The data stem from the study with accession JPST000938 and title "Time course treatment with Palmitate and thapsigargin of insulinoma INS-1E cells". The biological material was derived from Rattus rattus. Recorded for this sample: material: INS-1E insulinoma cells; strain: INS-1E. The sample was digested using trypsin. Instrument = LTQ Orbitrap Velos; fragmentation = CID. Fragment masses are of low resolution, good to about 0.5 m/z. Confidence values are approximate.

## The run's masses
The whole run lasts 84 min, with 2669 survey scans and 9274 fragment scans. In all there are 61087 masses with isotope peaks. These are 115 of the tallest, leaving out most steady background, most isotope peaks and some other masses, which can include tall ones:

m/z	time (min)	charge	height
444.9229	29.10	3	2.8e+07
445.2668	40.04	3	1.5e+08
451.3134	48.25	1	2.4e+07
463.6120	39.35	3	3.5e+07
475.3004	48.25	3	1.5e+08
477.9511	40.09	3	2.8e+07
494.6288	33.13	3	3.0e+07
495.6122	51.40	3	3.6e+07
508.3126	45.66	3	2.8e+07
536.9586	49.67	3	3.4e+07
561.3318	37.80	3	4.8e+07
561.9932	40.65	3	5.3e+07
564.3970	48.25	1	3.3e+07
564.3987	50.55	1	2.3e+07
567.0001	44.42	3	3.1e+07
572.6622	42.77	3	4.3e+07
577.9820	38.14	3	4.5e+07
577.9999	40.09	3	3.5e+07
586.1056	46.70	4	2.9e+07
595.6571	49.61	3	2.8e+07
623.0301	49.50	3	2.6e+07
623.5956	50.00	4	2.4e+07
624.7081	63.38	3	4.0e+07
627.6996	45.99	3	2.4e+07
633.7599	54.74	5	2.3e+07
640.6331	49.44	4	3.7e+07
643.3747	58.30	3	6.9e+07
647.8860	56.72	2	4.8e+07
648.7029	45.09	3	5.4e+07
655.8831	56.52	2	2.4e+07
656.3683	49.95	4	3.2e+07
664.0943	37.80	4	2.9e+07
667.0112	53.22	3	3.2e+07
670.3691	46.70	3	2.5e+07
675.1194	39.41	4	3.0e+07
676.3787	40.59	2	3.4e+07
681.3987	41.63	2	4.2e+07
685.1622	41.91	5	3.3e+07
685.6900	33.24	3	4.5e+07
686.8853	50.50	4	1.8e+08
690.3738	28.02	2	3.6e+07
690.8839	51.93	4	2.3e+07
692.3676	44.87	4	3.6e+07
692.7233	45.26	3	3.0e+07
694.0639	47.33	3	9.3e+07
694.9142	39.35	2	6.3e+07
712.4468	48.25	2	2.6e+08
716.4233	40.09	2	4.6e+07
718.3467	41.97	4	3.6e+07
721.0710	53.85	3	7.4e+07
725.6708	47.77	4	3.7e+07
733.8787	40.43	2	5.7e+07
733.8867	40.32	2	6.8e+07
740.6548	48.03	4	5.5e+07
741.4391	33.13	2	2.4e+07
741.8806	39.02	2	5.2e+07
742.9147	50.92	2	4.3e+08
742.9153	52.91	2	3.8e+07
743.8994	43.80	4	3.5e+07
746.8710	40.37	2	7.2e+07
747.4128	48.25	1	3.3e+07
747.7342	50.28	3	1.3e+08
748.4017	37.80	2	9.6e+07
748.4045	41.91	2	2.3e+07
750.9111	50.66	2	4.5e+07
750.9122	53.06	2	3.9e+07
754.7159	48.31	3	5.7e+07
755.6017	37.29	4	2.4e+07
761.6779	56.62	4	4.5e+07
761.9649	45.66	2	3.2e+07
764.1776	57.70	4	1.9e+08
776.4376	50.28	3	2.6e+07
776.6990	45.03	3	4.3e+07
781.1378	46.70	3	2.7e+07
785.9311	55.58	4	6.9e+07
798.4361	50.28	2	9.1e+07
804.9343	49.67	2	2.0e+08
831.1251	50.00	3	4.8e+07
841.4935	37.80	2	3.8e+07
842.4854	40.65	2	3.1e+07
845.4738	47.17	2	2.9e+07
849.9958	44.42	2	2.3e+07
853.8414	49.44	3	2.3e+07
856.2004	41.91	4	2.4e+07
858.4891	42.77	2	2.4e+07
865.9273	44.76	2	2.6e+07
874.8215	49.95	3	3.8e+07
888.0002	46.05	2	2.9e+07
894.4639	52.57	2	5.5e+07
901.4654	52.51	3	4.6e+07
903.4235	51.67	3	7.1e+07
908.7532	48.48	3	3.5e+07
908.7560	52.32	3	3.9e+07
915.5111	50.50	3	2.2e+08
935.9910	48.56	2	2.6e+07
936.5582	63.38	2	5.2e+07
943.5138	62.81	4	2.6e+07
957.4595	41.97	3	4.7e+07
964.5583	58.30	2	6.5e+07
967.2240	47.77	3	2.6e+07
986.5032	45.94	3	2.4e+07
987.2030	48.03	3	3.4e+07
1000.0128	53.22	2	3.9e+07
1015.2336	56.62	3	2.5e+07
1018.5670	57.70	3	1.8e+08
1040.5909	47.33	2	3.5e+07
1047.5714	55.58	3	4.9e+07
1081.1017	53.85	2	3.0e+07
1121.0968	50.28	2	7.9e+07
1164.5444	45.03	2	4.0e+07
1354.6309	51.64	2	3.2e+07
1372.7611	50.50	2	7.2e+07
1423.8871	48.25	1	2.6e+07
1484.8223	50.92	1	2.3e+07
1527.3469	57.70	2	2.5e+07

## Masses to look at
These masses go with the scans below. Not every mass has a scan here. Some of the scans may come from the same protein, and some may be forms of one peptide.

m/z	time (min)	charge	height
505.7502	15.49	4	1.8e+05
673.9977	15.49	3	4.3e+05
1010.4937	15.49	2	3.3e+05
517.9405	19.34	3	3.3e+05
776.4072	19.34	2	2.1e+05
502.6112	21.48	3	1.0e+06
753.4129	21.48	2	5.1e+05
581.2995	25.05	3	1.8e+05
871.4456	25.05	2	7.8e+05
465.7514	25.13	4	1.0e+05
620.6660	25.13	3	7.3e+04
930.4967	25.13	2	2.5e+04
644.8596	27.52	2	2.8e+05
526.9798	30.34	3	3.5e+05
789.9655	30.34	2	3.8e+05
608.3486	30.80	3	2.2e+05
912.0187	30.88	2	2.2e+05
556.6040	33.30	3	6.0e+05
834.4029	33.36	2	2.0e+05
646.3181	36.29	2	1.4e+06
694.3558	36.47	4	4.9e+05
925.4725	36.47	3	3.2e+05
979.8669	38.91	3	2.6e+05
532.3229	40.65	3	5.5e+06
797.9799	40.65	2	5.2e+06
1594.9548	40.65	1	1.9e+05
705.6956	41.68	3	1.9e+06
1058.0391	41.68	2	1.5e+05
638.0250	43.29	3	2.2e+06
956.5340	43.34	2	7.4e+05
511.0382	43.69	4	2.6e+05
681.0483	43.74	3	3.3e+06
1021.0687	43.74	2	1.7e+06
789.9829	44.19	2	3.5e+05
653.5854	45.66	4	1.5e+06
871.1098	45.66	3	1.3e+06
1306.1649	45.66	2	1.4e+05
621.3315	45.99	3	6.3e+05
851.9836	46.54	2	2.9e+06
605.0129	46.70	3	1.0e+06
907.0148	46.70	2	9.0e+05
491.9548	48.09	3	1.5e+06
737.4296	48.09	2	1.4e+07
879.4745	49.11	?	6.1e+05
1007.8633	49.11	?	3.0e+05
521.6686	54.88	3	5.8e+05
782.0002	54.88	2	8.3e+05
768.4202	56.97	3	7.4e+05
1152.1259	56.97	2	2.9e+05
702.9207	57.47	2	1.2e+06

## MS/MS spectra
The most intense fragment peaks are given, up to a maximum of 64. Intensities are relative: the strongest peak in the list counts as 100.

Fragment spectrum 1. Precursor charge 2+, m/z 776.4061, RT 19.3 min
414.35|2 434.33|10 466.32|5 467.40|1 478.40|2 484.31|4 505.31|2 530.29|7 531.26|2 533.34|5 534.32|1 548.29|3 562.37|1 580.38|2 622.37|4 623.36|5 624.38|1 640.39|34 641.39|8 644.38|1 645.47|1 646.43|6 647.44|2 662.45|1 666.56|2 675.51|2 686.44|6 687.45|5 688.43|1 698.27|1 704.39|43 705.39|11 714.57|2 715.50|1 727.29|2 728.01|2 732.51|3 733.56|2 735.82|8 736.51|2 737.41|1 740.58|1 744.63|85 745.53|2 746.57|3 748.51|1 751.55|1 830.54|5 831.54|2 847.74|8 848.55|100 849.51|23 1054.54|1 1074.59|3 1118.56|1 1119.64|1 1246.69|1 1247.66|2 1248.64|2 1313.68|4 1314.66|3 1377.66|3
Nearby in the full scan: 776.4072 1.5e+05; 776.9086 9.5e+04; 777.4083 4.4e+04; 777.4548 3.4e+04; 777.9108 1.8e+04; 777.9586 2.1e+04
Call: [iTRAQ8plex]-EVLSDPEM[Oxidation]RR (confidence 99%)
Peaks accounted for:
mz,ion
704.39,y5
434.33,b1
533.34,b2
646.43,b3
848.55,b5
1074.59,b7
1377.66,b9
686.44,y5-H2O
830.54,b5-H2O
534.32,b2 iso1
647.44,b3 iso1
705.39,y5 iso1
831.54,b5-H2O iso1
849.51,b5 iso1

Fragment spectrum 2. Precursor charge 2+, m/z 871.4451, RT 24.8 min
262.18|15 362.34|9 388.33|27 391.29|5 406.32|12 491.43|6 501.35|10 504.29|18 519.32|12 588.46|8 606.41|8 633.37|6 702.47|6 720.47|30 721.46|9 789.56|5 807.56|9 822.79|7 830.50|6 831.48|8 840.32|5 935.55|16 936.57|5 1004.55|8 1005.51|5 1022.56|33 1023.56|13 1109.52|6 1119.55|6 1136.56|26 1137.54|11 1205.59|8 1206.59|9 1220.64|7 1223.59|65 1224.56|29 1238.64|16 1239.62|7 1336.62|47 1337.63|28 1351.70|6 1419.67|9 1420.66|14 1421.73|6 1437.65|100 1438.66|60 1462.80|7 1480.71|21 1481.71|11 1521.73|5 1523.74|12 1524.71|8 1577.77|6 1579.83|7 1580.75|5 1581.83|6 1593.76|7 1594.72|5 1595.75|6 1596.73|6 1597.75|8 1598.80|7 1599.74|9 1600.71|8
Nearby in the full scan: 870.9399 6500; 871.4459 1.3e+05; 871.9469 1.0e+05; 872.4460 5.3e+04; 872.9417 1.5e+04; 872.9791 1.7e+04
Call: [iTRAQ8plex]-TLSNSSQSELESR (confidence 99%)
Peaks accounted for:
mz,ion
262.18,y2
391.29,y3
504.29,y4
633.37,y5
935.55,y8
1022.56,y9
1136.56,y10
1223.59,y11
1336.62,y12
406.32,b1
519.32,b2
606.41,b3
807.56,b5
1109.52,b8
1238.64,b9
1351.70,b10
1480.71,b11
830.50,y7-H2O
831.48,y7-NH3
1119.55,y10-NH3
1205.59,y11-H2O
1206.59,y11-NH3
501.35,b2-H2O
588.46,b3-H2O
789.56,b5-H2O
1220.64,b9-H2O
1462.80,b11-H2O
491.43,a2
720.47,b4 or y6
1004.55,b7-H2O or y9-H2O
936.57,y8 iso1
1023.56,y9 iso1
1137.54,y10 iso1
1224.56,y11 iso1
1239.62,b9 iso1
1337.63,y12 iso1
1481.71,b11 iso1

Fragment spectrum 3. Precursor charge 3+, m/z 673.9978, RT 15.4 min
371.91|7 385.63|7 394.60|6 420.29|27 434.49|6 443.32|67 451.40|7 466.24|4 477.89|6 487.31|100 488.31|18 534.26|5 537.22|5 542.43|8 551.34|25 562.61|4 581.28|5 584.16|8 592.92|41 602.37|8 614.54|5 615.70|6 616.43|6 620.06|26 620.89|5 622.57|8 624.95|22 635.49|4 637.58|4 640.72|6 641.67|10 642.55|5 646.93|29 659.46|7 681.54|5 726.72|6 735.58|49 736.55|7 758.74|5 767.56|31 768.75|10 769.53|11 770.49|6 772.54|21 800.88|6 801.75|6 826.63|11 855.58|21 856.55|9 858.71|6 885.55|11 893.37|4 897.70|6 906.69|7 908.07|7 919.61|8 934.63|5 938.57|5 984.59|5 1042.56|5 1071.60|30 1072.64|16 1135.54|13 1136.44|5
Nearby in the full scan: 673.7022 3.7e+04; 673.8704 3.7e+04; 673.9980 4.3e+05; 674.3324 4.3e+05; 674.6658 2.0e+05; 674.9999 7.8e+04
Call: [iTRAQ8plex]-DRGHDSEM[Oxidation]IGDLQAR (confidence 99%)
Peaks accounted for:
mz,ion
487.31,y4
602.37,y5
659.46,y6
772.54,y7
919.61,y8
1135.54,y10
800.88,y14 2+
420.29,b1
885.55,b5
443.32,b5 2+
551.34,b7 2+
624.95,b8 2+
681.54,b9 2+
767.56,b11 2+
488.31,y4 iso1
1136.44,y10 iso1

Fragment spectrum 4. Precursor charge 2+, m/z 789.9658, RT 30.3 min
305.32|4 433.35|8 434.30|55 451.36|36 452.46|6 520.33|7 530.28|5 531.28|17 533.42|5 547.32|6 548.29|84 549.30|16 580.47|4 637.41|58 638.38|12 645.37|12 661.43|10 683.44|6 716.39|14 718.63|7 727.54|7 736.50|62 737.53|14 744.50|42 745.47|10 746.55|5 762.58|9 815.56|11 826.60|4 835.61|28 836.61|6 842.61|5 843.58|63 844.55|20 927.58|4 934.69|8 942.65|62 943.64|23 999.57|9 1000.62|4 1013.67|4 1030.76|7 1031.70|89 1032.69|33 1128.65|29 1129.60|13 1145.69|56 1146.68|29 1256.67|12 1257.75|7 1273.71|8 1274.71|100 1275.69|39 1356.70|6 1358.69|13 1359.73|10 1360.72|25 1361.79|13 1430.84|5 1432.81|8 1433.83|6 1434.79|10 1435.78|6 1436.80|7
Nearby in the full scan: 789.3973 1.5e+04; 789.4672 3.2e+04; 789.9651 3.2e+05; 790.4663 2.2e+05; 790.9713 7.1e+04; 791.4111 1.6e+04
Call: [iTRAQ8plex]-ENPVVVGEK[iTRAQ8plex] (confidence 99%)
Peaks accounted for:
mz,ion
451.36,y1
580.47,y2
637.41,y3
736.50,y4
835.61,y5
934.69,y6
1031.70,y7
1145.69,y8
434.30,b1
548.29,b2
645.37,b3
744.50,b4
843.58,b5
942.65,b6
999.57,b7
1128.65,b8
433.35,y1-H2O
718.63,y4-H2O
1013.67,y7-H2O
530.28,b2-H2O
531.28,b2-NH3
727.54,b4-NH3
826.60,b5-NH3
520.33,a2
815.56,a5
452.46,y1 iso1
549.30,b2 iso1
638.38,y3 iso1
737.53,y4 iso1
745.47,b4 iso1
836.61,y5 iso1
844.55,b5 iso1
943.64,b6 iso1
1000.62,b7 iso1
1032.69,y7 iso1
1129.60,b8 iso1
1146.68,y8 iso1

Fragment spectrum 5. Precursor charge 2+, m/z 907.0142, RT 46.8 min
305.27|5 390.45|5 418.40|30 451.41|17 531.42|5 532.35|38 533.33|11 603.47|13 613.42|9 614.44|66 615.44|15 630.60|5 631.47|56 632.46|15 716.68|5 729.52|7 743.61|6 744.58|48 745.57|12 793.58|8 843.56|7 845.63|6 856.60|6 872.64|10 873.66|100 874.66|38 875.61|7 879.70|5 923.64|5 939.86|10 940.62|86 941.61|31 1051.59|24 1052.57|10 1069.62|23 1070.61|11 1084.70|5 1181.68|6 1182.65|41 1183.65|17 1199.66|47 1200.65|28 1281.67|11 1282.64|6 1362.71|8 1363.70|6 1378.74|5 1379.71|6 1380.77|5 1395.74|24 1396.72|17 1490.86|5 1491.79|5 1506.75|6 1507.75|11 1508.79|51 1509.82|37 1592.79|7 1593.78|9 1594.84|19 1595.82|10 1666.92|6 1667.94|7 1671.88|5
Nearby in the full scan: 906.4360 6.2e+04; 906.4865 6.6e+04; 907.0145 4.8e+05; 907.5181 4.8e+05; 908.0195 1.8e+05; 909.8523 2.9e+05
Call: [iTRAQ8plex]-LNVIEPNDYK[iTRAQ8plex] (confidence 99%)
Peaks accounted for:
mz,ion
451.41,y1
614.44,y2
729.52,y3
843.56,y4
940.62,y5
1069.62,y6
1182.65,y7
1281.67,y8
1395.74,y9
418.40,b1
532.35,b2
631.47,b3
744.58,b4
873.66,b5
1084.70,b7
1199.66,b8
1362.71,b9
923.64,y5-NH3
1051.59,y6-H2O
1378.74,y9-NH3
613.42,b3-H2O
856.60,b5-NH3
1181.68,b8-H2O
390.45,a1
603.47,a3
716.68,a4
845.63,a5
533.33,b2 iso1
615.44,y2 iso1
632.46,b3 iso1
745.57,b4 iso1
874.66,b5 iso1
941.61,y5 iso1
1070.61,y6 iso1
1183.65,y7 iso1
1200.65,b8 iso1
1282.64,y8 iso1
1363.70,b9 iso1
1396.72,y9 iso1

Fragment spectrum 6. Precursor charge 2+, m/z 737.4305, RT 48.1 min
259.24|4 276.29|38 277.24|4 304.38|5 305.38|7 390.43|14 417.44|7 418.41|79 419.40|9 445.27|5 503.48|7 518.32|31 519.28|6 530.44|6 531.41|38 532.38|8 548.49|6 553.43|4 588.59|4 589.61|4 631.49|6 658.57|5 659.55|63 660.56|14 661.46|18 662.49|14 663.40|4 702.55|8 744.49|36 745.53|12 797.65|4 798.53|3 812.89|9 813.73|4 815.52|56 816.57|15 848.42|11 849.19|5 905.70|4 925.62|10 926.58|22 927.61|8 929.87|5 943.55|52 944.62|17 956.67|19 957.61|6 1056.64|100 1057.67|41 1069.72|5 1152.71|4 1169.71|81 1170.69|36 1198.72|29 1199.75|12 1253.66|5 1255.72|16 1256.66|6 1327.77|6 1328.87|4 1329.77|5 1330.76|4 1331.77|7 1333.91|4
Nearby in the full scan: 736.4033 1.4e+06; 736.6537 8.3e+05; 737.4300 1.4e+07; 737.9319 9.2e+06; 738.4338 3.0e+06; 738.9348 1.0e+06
Call: [iTRAQ8plex]-LLQAPELETR (confidence 99%)
Peaks accounted for:
mz,ion
276.29,y2
518.32,y4
744.49,y6
815.52,y7
943.55,y8
1056.64,y9
418.41,b1
531.41,b2
659.55,b3
956.67,b6
1069.72,b7
1198.72,b8
259.24,y2-NH3
797.65,y7-H2O
925.62,y8-H2O
926.58,y8-NH3
390.43,a1
503.48,a2
631.49,a3
702.55,a4
419.40,b1 iso1
519.28,y4 iso1
532.38,b2 iso1
660.56,b3 iso1
745.53,y6 iso1
816.57,y7 iso1
927.61,y8-NH3 iso1
944.62,y8 iso1
957.61,b6 iso1
1057.67,y9 iso1
1199.75,b8 iso1

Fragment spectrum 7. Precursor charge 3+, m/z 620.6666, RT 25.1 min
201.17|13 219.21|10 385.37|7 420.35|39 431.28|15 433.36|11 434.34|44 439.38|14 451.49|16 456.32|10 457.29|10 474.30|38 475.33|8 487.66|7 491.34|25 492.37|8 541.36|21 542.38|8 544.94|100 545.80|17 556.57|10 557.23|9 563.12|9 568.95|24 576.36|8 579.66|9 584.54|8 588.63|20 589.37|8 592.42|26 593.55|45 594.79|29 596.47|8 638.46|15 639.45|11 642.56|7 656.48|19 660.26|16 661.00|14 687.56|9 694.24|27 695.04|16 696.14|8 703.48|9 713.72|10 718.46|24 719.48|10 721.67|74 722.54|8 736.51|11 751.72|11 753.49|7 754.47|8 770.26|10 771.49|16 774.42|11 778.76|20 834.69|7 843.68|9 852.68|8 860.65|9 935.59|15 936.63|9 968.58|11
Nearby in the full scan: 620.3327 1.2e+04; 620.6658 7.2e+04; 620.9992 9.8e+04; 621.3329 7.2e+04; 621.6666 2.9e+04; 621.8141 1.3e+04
Call: [iTRAQ8plex]-ESSLRPDDDRIPR (confidence 99%)
Peaks accounted for:
mz,ion
385.37,y3
541.36,y4
656.48,y5
771.49,y6
434.34,b1
721.67,b4
439.38,b5 2+
843.68,b12 2+
638.46,y5-H2O
753.49,y6-H2O
754.47,y6-NH3
703.48,b4-H2O
834.69,b12-H2O 2+
542.38,y4 iso1
722.54,b4 iso1

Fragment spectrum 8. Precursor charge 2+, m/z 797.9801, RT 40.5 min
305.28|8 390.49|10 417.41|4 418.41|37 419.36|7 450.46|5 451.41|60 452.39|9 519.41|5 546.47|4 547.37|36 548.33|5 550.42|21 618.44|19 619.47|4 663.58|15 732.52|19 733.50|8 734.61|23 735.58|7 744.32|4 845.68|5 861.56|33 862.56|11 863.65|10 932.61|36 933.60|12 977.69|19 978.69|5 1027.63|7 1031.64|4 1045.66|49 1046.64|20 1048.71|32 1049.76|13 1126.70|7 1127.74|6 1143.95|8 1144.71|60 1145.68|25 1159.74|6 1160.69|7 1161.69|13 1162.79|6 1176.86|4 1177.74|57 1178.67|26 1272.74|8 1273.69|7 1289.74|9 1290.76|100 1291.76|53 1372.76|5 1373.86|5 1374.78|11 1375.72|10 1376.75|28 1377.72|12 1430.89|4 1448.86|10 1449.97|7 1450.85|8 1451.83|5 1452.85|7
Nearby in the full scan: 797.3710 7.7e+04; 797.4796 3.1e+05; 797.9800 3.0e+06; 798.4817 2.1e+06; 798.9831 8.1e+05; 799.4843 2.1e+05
Call: [iTRAQ8plex]-IEANEALVK[iTRAQ8plex] (confidence 99%)
Peaks accounted for:
mz,ion
451.41,y1
550.42,y2
663.58,y3
734.61,y4
863.65,y5
977.69,y6
1048.71,y7
1177.74,y8
418.41,b1
547.37,b2
618.44,b3
732.52,b4
861.56,b5
932.61,b6
1045.66,b7
1144.71,b8
845.68,y5-H2O
1031.64,y7-NH3
1159.74,y8-H2O
1160.69,y8-NH3
1027.63,b7-H2O
1126.70,b8-H2O
390.49,a1
519.41,a2
419.36,b1 iso1
452.39,y1 iso1
548.33,b2 iso1
619.47,b3 iso1
733.50,b4 iso1
735.58,y4 iso1
862.56,b5 iso1
933.60,b6 iso1
978.69,y6 iso1
1046.64,b7 iso1
1049.76,y7 iso1
1145.68,b8 iso1
1178.67,y8 iso1

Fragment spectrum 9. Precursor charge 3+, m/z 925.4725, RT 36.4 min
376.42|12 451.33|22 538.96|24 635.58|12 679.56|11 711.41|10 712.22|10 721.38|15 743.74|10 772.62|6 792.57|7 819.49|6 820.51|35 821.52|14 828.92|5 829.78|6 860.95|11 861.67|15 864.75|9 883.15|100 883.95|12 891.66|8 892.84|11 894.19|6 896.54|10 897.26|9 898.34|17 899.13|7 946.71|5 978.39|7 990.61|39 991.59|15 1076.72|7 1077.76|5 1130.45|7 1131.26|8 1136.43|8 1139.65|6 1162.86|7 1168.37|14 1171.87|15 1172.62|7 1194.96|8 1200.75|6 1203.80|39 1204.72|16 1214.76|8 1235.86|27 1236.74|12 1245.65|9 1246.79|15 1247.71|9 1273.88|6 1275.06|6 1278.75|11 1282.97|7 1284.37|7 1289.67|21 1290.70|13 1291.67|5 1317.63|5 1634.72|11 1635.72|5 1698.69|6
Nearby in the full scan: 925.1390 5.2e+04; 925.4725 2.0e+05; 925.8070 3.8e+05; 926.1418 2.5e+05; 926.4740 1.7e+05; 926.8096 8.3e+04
Call: [iTRAQ8plex]-AGC[Carbamidomethyl]QVVAPSDM[Oxidation]M[Oxidation]DGRVEAIK[iTRAQ8plex] (confidence 90%)
Peaks accounted for:
mz,ion
451.33,y1
635.58,y3
1076.72,y7
538.96,y7 2+
743.74,y10 2+
892.84,y13 2+
978.39,y15 2+
1171.87,y18 2+
376.42,b1
721.38,b4
820.51,b5
990.61,b7
1289.67,b10
1698.69,b13
891.66,a6
821.52,b5 iso1
991.59,b7 iso1
1077.76,y7 iso1
1290.70,b10 iso1

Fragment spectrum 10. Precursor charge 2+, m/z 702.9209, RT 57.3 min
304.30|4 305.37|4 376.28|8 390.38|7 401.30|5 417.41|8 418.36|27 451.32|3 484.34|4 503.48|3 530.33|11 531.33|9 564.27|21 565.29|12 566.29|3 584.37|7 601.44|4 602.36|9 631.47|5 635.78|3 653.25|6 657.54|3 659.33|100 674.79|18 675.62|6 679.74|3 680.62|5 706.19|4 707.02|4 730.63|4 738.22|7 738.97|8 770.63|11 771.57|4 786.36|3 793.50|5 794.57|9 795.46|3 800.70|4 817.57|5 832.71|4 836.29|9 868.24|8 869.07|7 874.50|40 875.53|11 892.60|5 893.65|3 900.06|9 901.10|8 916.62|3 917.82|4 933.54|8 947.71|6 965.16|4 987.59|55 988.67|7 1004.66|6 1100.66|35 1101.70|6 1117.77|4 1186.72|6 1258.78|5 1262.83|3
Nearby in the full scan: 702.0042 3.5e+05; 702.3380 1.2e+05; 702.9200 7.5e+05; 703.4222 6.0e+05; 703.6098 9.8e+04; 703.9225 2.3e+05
Call: [iTRAQ8plex]-LIGSAEELIR (confidence 99%)
Peaks accounted for:
mz,ion
401.30,y3
530.33,y4
659.33,y5
817.57,y7
874.50,y8
987.59,y9
418.36,b1
875.53,b6
1004.66,b7
1117.77,b8
657.54,b4-H2O
390.38,a1
503.48,a2
988.67,y9 iso1

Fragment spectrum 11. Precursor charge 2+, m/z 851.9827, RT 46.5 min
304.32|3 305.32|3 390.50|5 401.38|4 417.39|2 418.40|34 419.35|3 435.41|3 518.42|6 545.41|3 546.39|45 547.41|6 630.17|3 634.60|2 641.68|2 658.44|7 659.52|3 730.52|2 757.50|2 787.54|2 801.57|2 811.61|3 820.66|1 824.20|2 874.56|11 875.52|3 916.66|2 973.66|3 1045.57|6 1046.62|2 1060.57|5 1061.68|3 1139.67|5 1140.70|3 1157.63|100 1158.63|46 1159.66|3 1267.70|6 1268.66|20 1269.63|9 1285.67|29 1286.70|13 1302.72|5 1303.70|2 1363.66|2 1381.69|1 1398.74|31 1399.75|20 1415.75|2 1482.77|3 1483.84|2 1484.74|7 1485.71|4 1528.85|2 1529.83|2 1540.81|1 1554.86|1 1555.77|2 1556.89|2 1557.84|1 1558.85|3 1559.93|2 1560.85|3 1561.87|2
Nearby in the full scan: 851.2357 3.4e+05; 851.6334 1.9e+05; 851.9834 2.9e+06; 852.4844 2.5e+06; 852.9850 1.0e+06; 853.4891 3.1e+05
Call: [iTRAQ8plex]-LQPSVSEQELLR (confidence 99%)
Peaks accounted for:
mz,ion
401.38,y3
658.44,y5
874.56,y7
973.66,y8
1060.57,y9
1157.63,y10
1285.67,y11
418.40,b1
546.39,b2
730.52,b4
916.66,b6
1045.57,b7
1302.72,b9
1415.75,b10
1528.85,b11
1139.67,y10-H2O
1267.70,y11-H2O
1268.66,y11-NH3
811.61,b5-H2O
1398.74,b10-NH3
518.42,a2
801.57,a5
419.35,b1 iso1
547.41,b2 iso1
659.52,y5 iso1
875.52,y7 iso1
1046.62,b7 iso1
1061.68,y9 iso1
1158.63,y10 iso1
1269.63,y11-NH3 iso1
1286.70,y11 iso1
1303.70,b9 iso1
1399.75,b10-NH3 iso1
1529.83,b11 iso1

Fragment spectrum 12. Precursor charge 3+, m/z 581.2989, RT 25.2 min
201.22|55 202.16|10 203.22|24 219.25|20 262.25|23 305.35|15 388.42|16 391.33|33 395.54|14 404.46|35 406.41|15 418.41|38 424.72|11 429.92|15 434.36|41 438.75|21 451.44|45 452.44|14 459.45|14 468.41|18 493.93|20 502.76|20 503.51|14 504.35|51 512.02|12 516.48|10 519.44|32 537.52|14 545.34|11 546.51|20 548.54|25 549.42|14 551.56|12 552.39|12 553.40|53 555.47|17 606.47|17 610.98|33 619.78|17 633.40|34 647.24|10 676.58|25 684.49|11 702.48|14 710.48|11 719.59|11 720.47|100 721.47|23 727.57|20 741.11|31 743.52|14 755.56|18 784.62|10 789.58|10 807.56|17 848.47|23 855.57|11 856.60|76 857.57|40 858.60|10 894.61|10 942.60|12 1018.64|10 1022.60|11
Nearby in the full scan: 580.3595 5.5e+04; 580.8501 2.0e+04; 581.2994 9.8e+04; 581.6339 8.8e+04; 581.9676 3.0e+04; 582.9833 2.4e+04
Same neutral mass as scan 2, in a different charge state and at about the same time. Recurring here: that scan's b1, b2, b3, b5, y2, y3, y4 and y5.
Call: [iTRAQ8plex]-TLSNSSQSELESR (confidence 99%)
Peaks accounted for:
mz,ion
262.25,y2
391.33,y3
504.35,y4
633.40,y5
848.47,y7
424.72,y7 2+
468.41,y8 2+
406.41,b1
519.44,b2
606.47,b3
807.56,b5
404.46,b5 2+
894.61,b6
555.47,b8 2+
676.58,b10 2+
741.11,b11 2+
784.62,b12 2+
702.48,b4-H2O
546.51,b8-H2O 2+
610.98,b9-H2O 2+
512.02,b7 2+ or y9 2+
720.47,y6 or b4
1022.60,b7 or y9

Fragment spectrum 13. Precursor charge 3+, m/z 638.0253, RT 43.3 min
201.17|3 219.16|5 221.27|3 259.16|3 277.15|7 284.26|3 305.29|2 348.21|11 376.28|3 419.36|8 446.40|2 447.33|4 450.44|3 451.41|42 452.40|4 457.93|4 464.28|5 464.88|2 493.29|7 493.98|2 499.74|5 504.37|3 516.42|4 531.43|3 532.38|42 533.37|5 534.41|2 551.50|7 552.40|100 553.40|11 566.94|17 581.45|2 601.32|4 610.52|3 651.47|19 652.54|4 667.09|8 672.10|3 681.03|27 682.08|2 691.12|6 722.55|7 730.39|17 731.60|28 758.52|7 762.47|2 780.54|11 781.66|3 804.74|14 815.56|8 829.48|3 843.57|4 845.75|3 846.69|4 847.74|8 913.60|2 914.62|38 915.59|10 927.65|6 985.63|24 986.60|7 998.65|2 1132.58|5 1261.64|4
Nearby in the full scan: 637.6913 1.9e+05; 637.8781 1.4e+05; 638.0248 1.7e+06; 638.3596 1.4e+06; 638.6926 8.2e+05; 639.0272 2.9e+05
Call: [iTRAQ8plex]-NLPEGVAM[Oxidation]EVTK[iTRAQ8plex] (confidence 99%)
Peaks accounted for:
mz,ion
451.41,y1
552.40,y2
651.47,y3
780.54,y4
927.65,y5
998.65,y6
691.12,y10 2+
419.36,b1
532.38,b2
758.52,b4
815.56,b5
914.62,b6
457.93,b6 2+
985.63,b7
1132.58,b8
566.94,b8 2+
1261.64,b9
681.03,b10 2+
731.60,b11 2+
762.47,y4-H2O
504.37,a2
452.40,y1 iso1
533.37,b2 iso1
553.40,y2 iso1
652.54,y3 iso1
781.66,y4 iso1
915.59,b6 iso1
986.60,b7 iso1

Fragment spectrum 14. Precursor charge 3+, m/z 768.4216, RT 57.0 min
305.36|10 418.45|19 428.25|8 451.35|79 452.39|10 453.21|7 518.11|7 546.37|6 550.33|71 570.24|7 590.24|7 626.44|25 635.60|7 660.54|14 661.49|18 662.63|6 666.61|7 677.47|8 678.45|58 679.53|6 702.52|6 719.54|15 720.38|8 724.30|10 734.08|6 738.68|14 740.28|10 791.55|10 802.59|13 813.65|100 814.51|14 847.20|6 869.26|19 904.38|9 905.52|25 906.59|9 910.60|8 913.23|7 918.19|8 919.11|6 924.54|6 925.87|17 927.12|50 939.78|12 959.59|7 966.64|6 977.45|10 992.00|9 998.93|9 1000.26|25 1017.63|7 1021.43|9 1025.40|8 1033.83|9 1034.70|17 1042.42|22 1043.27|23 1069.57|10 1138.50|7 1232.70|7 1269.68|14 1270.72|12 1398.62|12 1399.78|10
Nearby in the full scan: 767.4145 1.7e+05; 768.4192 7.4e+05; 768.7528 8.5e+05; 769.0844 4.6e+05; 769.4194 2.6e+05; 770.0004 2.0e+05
Call: [iTRAQ8plex]-ISEFQC[Carbamidomethyl]SIENLQVK[iTRAQ8plex] (confidence 99%)
Peaks accounted for:
mz,ion
451.35,y1
550.33,y2
678.45,y3
791.55,y4
905.52,y5
1034.70,y6
518.11,y6 2+
418.45,b1
1069.57,b6
1269.68,b8
635.60,b8 2+
1398.62,b9
813.65,b11 2+
927.12,b13 2+
660.54,y3-H2O
661.49,y3-NH3
1017.63,y6-NH3
1138.50,b7-H2O
626.44,b8-H2O 2+
918.19,b13-H2O 2+
452.39,y1 iso1
662.63,y3-NH3 iso1
679.53,y3 iso1
906.59,y5 iso1
1270.72,b8 iso1
1399.78,b9 iso1

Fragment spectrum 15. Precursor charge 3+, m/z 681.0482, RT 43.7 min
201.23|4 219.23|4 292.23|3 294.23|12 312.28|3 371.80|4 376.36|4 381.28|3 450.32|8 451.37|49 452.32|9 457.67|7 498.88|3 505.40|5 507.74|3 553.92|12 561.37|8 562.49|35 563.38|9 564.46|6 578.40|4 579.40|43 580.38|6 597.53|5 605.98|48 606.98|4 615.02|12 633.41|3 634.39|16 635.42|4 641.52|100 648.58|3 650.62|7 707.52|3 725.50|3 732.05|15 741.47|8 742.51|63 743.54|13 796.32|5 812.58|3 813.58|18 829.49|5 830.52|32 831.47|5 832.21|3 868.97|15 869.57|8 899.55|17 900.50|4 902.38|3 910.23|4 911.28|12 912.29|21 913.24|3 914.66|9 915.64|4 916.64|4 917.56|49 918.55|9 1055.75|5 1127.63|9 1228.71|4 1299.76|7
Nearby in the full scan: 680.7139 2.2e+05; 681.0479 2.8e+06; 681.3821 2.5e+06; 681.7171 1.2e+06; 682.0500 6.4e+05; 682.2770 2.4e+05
Call: [iTRAQ8plex]-AEEPVSPLTAYQK[iTRAQ8plex] (confidence 99%)
Peaks accounted for:
mz,ion
451.37,y1
579.40,y2
742.51,y3
371.80,y3 2+
813.58,y4
914.66,y5
376.36,b1
634.39,b3
830.52,b5
917.56,b6
507.74,b7 2+
1127.63,b8
1228.71,b9
615.02,b9 2+
1299.76,b10
650.62,b10 2+
732.05,b11 2+
561.37,y2-H2O
725.50,y3-NH3
553.92,y7-H2O 2+
597.53,y8-H2O 2+
812.58,b5-H2O
899.55,b6-H2O
450.32,b6-H2O 2+
498.88,b7-H2O 2+
605.98,b9-H2O 2+
641.52,b10-H2O 2+
562.49,y2-NH3 or y7 2+
452.32,y1 iso1
580.38,y2 iso1
635.42,b3 iso1
743.54,y3 iso1
831.47,b5 iso1
900.50,b6-H2O iso1
915.64,y5 iso1
918.55,b6 iso1

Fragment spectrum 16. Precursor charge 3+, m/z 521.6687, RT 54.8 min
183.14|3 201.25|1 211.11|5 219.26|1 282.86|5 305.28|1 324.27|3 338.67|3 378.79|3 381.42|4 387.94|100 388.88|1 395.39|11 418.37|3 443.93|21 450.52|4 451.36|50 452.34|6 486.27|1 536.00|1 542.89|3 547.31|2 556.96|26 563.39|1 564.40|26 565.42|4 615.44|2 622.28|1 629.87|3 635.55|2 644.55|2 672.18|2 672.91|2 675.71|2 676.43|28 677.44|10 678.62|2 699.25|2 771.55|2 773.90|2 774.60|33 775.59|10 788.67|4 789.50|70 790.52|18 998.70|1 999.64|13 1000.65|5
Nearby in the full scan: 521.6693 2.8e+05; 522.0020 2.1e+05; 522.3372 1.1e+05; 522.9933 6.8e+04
Call: [iTRAQ8plex]-LEEIPLIK[iTRAQ8plex] (confidence 99%)
Peaks accounted for:
mz,ion
451.36,y1
564.40,y2
282.86,y2 2+
774.60,y4
387.94,y4 2+
418.37,b1
676.43,b3
789.50,b4
395.39,b4 2+
443.93,b5 2+
999.64,b6
556.96,b7 2+
378.79,y4-H2O 2+
771.55,b4-H2O
452.34,y1 iso1
565.42,y2 iso1
775.59,y4 iso1
790.52,b4 iso1
1000.65,b6 iso1

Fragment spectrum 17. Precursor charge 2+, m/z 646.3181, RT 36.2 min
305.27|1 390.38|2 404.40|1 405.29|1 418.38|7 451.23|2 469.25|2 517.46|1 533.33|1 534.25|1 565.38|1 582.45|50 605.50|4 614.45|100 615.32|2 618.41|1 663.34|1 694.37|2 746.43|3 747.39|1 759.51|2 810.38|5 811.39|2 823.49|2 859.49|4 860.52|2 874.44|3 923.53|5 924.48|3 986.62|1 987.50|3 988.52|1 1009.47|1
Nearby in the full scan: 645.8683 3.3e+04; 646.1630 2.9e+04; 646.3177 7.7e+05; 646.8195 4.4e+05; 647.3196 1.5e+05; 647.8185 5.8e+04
Call: [iTRAQ8plex]-IM[Oxidation]EEFM[Oxidation]R (confidence 90%)
Peaks accounted for:
mz,ion
874.44,y6
418.38,b1
823.49,b4

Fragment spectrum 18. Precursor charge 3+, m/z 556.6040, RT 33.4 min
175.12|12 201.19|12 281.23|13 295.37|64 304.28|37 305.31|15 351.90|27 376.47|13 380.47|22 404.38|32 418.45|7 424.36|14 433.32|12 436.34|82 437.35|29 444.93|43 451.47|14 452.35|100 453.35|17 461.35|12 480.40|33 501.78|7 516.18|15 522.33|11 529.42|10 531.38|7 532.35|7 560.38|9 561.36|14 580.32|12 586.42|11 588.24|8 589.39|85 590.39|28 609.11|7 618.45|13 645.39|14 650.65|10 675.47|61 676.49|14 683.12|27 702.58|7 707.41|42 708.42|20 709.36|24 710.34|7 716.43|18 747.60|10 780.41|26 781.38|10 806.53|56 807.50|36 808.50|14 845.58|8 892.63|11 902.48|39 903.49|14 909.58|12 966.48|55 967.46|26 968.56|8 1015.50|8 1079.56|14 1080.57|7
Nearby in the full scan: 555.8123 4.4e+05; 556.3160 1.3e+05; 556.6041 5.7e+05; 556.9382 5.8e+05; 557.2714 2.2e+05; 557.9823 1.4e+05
Call: [iTRAQ8plex]-FHLGEAEM[Oxidation]EER (confidence 99%)
Peaks accounted for:
mz,ion
175.12,y1
304.28,y2
433.32,y3
580.32,y4
709.36,y5
780.41,y6
909.58,y7
966.48,y8
1079.56,y9
609.11,y10 2+
452.35,b1
589.39,b2
295.37,b2 2+
702.58,b3
351.90,b3 2+
380.47,b4 2+
444.93,b5 2+
480.40,b6 2+
618.45,b8 2+
683.12,b9 2+
747.60,b10 2+
531.38,y9-H2O 2+
424.36,a1
561.36,a2
453.35,b1 iso1
590.39,b2 iso1
710.34,y5 iso1
781.38,y6 iso1
967.46,y8 iso1
1080.57,y9 iso1

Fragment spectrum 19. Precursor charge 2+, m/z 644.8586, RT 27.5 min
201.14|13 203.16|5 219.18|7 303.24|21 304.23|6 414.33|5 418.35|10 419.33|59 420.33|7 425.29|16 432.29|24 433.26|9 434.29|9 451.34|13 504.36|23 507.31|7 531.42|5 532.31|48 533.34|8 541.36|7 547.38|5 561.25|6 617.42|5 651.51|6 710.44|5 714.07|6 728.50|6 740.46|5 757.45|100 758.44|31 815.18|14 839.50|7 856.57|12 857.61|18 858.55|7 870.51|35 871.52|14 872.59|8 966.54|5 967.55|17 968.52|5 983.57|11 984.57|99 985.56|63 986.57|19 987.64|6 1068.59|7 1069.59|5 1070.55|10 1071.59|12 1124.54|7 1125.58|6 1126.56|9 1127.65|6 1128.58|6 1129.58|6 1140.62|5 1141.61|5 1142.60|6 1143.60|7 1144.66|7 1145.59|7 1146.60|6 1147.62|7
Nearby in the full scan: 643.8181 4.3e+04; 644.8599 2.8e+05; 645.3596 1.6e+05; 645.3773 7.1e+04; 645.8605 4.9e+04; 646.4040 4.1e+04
Call: [iTRAQ8plex]-NLPVEEAGR (confidence 99%)
Peaks accounted for:
mz,ion
303.24,y3
432.29,y4
561.25,y5
757.45,y7
870.51,y8
419.33,b1
532.31,b2
728.50,b4
857.61,b5
414.33,y4-H2O
740.46,y7-NH3
710.44,b4-H2O
839.50,b5-H2O
504.36,a2
420.33,b1 iso1
433.26,y4 iso1
533.34,b2 iso1
758.44,y7 iso1
858.55,b5 iso1
871.52,y8 iso1

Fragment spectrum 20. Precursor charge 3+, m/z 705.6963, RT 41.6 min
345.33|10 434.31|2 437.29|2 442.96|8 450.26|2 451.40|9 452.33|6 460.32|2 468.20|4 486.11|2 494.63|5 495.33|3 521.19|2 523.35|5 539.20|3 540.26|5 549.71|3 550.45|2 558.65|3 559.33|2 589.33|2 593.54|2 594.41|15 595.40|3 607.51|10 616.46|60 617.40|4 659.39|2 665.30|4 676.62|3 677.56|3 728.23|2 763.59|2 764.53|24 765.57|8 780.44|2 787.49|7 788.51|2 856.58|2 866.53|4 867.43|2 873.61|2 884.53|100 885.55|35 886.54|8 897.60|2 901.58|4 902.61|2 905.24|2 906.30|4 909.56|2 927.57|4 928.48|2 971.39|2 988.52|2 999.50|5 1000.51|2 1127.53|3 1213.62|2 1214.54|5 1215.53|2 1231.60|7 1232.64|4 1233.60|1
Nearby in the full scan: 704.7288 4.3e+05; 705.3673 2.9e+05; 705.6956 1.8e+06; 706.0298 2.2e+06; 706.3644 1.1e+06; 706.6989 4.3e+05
Call: [iTRAQ8plex]-FAAVAHSQDPPTEDGLR (confidence 99%)
Peaks accounted for:
mz,ion
345.33,y3
460.32,y4
589.33,y5
787.49,y7
884.53,y8
442.96,y8 2+
999.50,y9
1127.53,y10
1214.54,y11
523.35,b2
594.41,b3
764.53,b5
901.58,b6
1231.60,b9
616.46,b9 2+
866.53,y8-H2O
607.51,b9-H2O 2+
495.33,a2
451.40,b6 2+ or y12 3+
595.40,b3 iso1
765.57,b5 iso1
788.51,y7 iso1
867.43,y8-H2O iso1
885.55,y8 iso1
902.61,b6 iso1
1000.51,y9 iso1
1215.53,y11 iso1
1232.64,b9 iso1

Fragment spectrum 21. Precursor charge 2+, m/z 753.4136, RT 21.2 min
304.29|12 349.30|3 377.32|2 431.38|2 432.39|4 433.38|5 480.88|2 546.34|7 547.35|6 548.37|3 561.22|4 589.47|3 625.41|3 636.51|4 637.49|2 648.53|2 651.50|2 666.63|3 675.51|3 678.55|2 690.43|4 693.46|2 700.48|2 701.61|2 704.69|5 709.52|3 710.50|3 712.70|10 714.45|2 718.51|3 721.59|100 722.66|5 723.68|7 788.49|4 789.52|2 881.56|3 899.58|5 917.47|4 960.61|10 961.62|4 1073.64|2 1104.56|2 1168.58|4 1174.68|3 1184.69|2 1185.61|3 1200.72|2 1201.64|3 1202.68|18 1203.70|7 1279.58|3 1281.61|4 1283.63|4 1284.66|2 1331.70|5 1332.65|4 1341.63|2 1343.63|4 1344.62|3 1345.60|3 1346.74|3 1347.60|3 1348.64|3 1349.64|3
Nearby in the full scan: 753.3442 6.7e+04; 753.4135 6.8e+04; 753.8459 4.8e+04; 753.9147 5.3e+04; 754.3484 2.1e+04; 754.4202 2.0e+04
Call: [iTRAQ8plex]-QRELEIEER (confidence 99%)
Peaks accounted for:
mz,ion
304.29,y2
546.34,y4
675.51,y5
788.49,y6
917.47,y7
589.47,b2
718.51,b3
960.61,b5
1202.68,b7
1331.70,b8
899.58,y7-H2O
700.48,b3-H2O
1184.69,b7-H2O
1185.61,b7-NH3
690.43,a3
789.52,y6 iso1
961.62,b5 iso1
1203.70,b7 iso1
1332.65,b8 iso1

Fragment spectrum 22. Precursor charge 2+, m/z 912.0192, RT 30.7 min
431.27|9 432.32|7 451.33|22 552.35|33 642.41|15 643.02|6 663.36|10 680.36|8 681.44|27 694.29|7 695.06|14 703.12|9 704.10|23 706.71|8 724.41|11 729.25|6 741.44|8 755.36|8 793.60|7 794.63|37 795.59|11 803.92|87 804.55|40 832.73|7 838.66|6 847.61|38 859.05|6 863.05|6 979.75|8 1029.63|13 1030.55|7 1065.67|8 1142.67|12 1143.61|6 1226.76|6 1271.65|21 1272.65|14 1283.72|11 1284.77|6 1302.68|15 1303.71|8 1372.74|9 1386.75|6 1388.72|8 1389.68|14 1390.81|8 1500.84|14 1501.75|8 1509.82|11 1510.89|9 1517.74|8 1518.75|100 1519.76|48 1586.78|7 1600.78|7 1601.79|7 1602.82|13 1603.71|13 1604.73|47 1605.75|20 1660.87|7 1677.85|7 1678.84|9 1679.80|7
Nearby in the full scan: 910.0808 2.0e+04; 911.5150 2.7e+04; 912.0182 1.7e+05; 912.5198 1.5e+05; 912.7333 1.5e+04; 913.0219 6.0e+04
Call: [Acetyl]-SSPPEGK[iTRAQ8plex]LETK[iTRAQ8plex] (confidence 99%)
Peaks accounted for:
mz,ion
451.33,y1
552.35,y2
681.44,y3
794.63,y4
1226.76,y5
1283.72,y6
642.41,y6 2+
1509.82,y8
803.92,y9 2+
847.61,y10 2+
1029.63,b7
1142.67,b8
1271.65,b9
1372.74,b10
663.36,y3-H2O
838.66,y10-H2O 2+
795.59,y4 iso1
1030.55,b7 iso1
1143.61,b8 iso1
1272.65,b9 iso1
1284.77,y6 iso1
1510.89,y8 iso1

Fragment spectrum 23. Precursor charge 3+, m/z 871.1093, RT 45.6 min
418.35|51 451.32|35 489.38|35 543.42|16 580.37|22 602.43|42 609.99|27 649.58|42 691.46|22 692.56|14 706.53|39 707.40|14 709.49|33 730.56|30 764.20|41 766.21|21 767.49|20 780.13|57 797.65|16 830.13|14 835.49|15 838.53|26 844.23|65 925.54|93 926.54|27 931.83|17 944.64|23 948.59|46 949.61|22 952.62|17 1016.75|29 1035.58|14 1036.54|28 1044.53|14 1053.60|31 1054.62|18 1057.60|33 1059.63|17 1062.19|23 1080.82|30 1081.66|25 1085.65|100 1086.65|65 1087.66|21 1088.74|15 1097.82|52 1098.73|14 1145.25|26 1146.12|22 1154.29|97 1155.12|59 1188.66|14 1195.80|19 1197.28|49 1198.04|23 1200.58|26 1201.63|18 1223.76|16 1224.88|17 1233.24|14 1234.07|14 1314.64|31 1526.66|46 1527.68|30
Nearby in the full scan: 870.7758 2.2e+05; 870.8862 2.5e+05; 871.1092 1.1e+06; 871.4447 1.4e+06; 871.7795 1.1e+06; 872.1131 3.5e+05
Call: [iTRAQ8plex]-LALQW[Dioxidation]HPDNFQSEEEK[iTRAQ8plex] (confidence 90%)
Peaks accounted for:
mz,ion
451.32,y1
580.37,y2
709.49,y3
838.53,y4
925.54,y5
1053.60,y6
1200.58,y7
1314.64,y8
1526.66,y10
764.20,y10 2+
1062.19,y14 2+
1097.82,y15 2+
418.35,b1
489.38,b2
602.43,b3
730.56,b4
948.59,b5
1085.65,b6
543.42,b6 2+
649.58,b8 2+
706.53,b9 2+
780.13,b10 2+
844.23,b11 2+
1016.75,b14 2+
691.46,y3-H2O
1035.58,y6-H2O
1036.54,y6-NH3
926.54,y5 iso1
949.61,b5 iso1
1054.62,y6 iso1
1086.65,b6 iso1
1201.63,y7 iso1
1527.68,y10 iso1

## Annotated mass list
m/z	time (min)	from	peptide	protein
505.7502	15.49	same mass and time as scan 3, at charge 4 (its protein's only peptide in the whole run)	[iTRAQ8plex]-DRGHDSEM[Oxidation]IGDLQAR	Rock1 (rests on one peptide)
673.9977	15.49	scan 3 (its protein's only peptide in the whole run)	[iTRAQ8plex]-DRGHDSEM[Oxidation]IGDLQAR	Rock1 (rests on one peptide)
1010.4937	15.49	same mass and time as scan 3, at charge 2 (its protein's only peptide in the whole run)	[iTRAQ8plex]-DRGHDSEM[Oxidation]IGDLQAR	Rock1 (rests on one peptide)
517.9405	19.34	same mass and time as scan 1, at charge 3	[iTRAQ8plex]-EVLSDPEM[Oxidation]RR	Dnajc3
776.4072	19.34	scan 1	[iTRAQ8plex]-EVLSDPEM[Oxidation]RR	Dnajc3
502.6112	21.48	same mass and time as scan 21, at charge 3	[iTRAQ8plex]-QRELEIEER	Eif3a
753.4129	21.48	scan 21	[iTRAQ8plex]-QRELEIEER	Eif3a
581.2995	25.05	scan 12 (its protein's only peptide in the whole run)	[iTRAQ8plex]-TLSNSSQSELESR	Golga5 (rests on one peptide)
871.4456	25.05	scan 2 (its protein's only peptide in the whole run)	[iTRAQ8plex]-TLSNSSQSELESR	Golga5 (rests on one peptide)
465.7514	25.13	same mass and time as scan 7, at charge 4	[iTRAQ8plex]-ESSLRPDDDRIPR	Eif3a
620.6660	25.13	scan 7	[iTRAQ8plex]-ESSLRPDDDRIPR	Eif3a
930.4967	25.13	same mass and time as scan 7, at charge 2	[iTRAQ8plex]-ESSLRPDDDRIPR	Eif3a
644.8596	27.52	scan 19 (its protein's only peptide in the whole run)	[iTRAQ8plex]-NLPVEEAGR	Cat (rests on one peptide)
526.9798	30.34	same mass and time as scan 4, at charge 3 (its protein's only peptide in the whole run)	[iTRAQ8plex]-ENPVVVGEK[iTRAQ8plex]	Zfand6 (rests on one peptide)
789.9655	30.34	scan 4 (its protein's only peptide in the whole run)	[iTRAQ8plex]-ENPVVVGEK[iTRAQ8plex]	Zfand6 (rests on one peptide)
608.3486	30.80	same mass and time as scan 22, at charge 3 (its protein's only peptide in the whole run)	[Acetyl]-SSPPEGK[iTRAQ8plex]LETK[iTRAQ8plex]	Dap (rests on one peptide)
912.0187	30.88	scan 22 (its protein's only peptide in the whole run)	[Acetyl]-SSPPEGK[iTRAQ8plex]LETK[iTRAQ8plex]	Dap (rests on one peptide)
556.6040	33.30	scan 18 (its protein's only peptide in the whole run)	[iTRAQ8plex]-FHLGEAEM[Oxidation]EER	RCG52346, isoform CRA_b (A6K128) (rests on one peptide)
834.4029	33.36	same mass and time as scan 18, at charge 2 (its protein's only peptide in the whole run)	[iTRAQ8plex]-FHLGEAEM[Oxidation]EER	RCG52346, isoform CRA_b (A6K128) (rests on one peptide)
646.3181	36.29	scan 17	[iTRAQ8plex]-IM[Oxidation]EEFM[Oxidation]R	Zwint
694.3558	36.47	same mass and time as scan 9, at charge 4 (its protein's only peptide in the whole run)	[iTRAQ8plex]-AGC[Carbamidomethyl]QVVAPSDM[Oxidation]M[Oxidation]DGRVEAIK[iTRAQ8plex]	Alad (rests on one peptide)
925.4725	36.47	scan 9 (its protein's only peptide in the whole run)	[iTRAQ8plex]-AGC[Carbamidomethyl]QVVAPSDM[Oxidation]M[Oxidation]DGRVEAIK[iTRAQ8plex]	Alad (rests on one peptide)
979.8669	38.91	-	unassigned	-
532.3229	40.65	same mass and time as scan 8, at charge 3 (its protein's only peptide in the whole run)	[iTRAQ8plex]-IEANEALVK[iTRAQ8plex]	Atp5f1d (rests on one peptide)
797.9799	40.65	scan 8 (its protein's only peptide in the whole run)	[iTRAQ8plex]-IEANEALVK[iTRAQ8plex]	Atp5f1d (rests on one peptide)
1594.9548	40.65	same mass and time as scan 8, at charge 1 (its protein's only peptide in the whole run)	[iTRAQ8plex]-IEANEALVK[iTRAQ8plex]	Atp5f1d (rests on one peptide)
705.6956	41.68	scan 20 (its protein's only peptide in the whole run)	[iTRAQ8plex]-FAAVAHSQDPPTEDGLR	Mfsd10 (rests on one peptide)
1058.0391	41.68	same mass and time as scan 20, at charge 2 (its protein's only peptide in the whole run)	[iTRAQ8plex]-FAAVAHSQDPPTEDGLR	Mfsd10 (rests on one peptide)
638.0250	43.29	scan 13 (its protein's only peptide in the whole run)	[iTRAQ8plex]-NLPEGVAM[Oxidation]EVTK[iTRAQ8plex]	Mrps10 (rests on one peptide)
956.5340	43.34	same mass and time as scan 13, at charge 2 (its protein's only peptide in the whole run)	[iTRAQ8plex]-NLPEGVAM[Oxidation]EVTK[iTRAQ8plex]	Mrps10 (rests on one peptide)
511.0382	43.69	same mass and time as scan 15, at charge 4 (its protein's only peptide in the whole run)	[iTRAQ8plex]-AEEPVSPLTAYQK[iTRAQ8plex]	Ank3 (rests on one peptide)
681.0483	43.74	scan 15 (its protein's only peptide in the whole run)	[iTRAQ8plex]-AEEPVSPLTAYQK[iTRAQ8plex]	Ank3 (rests on one peptide)
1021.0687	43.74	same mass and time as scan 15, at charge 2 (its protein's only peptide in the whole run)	[iTRAQ8plex]-AEEPVSPLTAYQK[iTRAQ8plex]	Ank3 (rests on one peptide)
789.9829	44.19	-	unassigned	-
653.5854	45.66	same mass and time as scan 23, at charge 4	[iTRAQ8plex]-LALQW[Dioxidation]HPDNFQSEEEK[iTRAQ8plex]	Dnajc3
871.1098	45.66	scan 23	[iTRAQ8plex]-LALQW[Dioxidation]HPDNFQSEEEK[iTRAQ8plex]	Dnajc3
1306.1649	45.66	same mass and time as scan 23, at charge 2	[iTRAQ8plex]-LALQW[Dioxidation]HPDNFQSEEEK[iTRAQ8plex]	Dnajc3
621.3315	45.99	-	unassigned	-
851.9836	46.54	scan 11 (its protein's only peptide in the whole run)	[iTRAQ8plex]-LQPSVSEQELLR	Pex6 (rests on one peptide)
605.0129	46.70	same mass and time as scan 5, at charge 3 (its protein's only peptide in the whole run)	[iTRAQ8plex]-LNVIEPNDYK[iTRAQ8plex]	Ggct (rests on one peptide)
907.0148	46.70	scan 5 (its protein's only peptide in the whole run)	[iTRAQ8plex]-LNVIEPNDYK[iTRAQ8plex]	Ggct (rests on one peptide)
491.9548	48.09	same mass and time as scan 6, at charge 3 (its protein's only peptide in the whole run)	[iTRAQ8plex]-LLQAPELETR	Sarm1 (rests on one peptide)
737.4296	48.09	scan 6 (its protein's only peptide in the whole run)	[iTRAQ8plex]-LLQAPELETR	Sarm1 (rests on one peptide)
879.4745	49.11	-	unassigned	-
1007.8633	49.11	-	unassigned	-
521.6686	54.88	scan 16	[iTRAQ8plex]-LEEIPLIK[iTRAQ8plex]	Eif3a
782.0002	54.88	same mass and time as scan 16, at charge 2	[iTRAQ8plex]-LEEIPLIK[iTRAQ8plex]	Eif3a
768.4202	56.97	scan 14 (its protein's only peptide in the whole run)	[iTRAQ8plex]-ISEFQC[Carbamidomethyl]SIENLQVK[iTRAQ8plex]	Vav2 (rests on one peptide)
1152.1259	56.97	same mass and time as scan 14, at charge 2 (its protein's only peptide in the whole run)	[iTRAQ8plex]-ISEFQC[Carbamidomethyl]SIENLQVK[iTRAQ8plex]	Vav2 (rests on one peptide)
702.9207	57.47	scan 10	[iTRAQ8plex]-LIGSAEELIR	Dnajc3

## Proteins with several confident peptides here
- Scans 1, 10 and 23: 3 peptides of DnaJ homolog subfamily C member 3 (Dnajc3, Q9R0T3, Rattus norvegicus). These scans cover residues 271-280, 417-432 and 447-456 of its 504 residues.
- Scans 7, 16 and 21: 3 peptides of Eukaryotic translation initiation factor 3 subunit A (Eif3a, Q1JU68, Rattus norvegicus). These scans cover residues 704-711, 860-868 and 947-959 of its 1354 residues.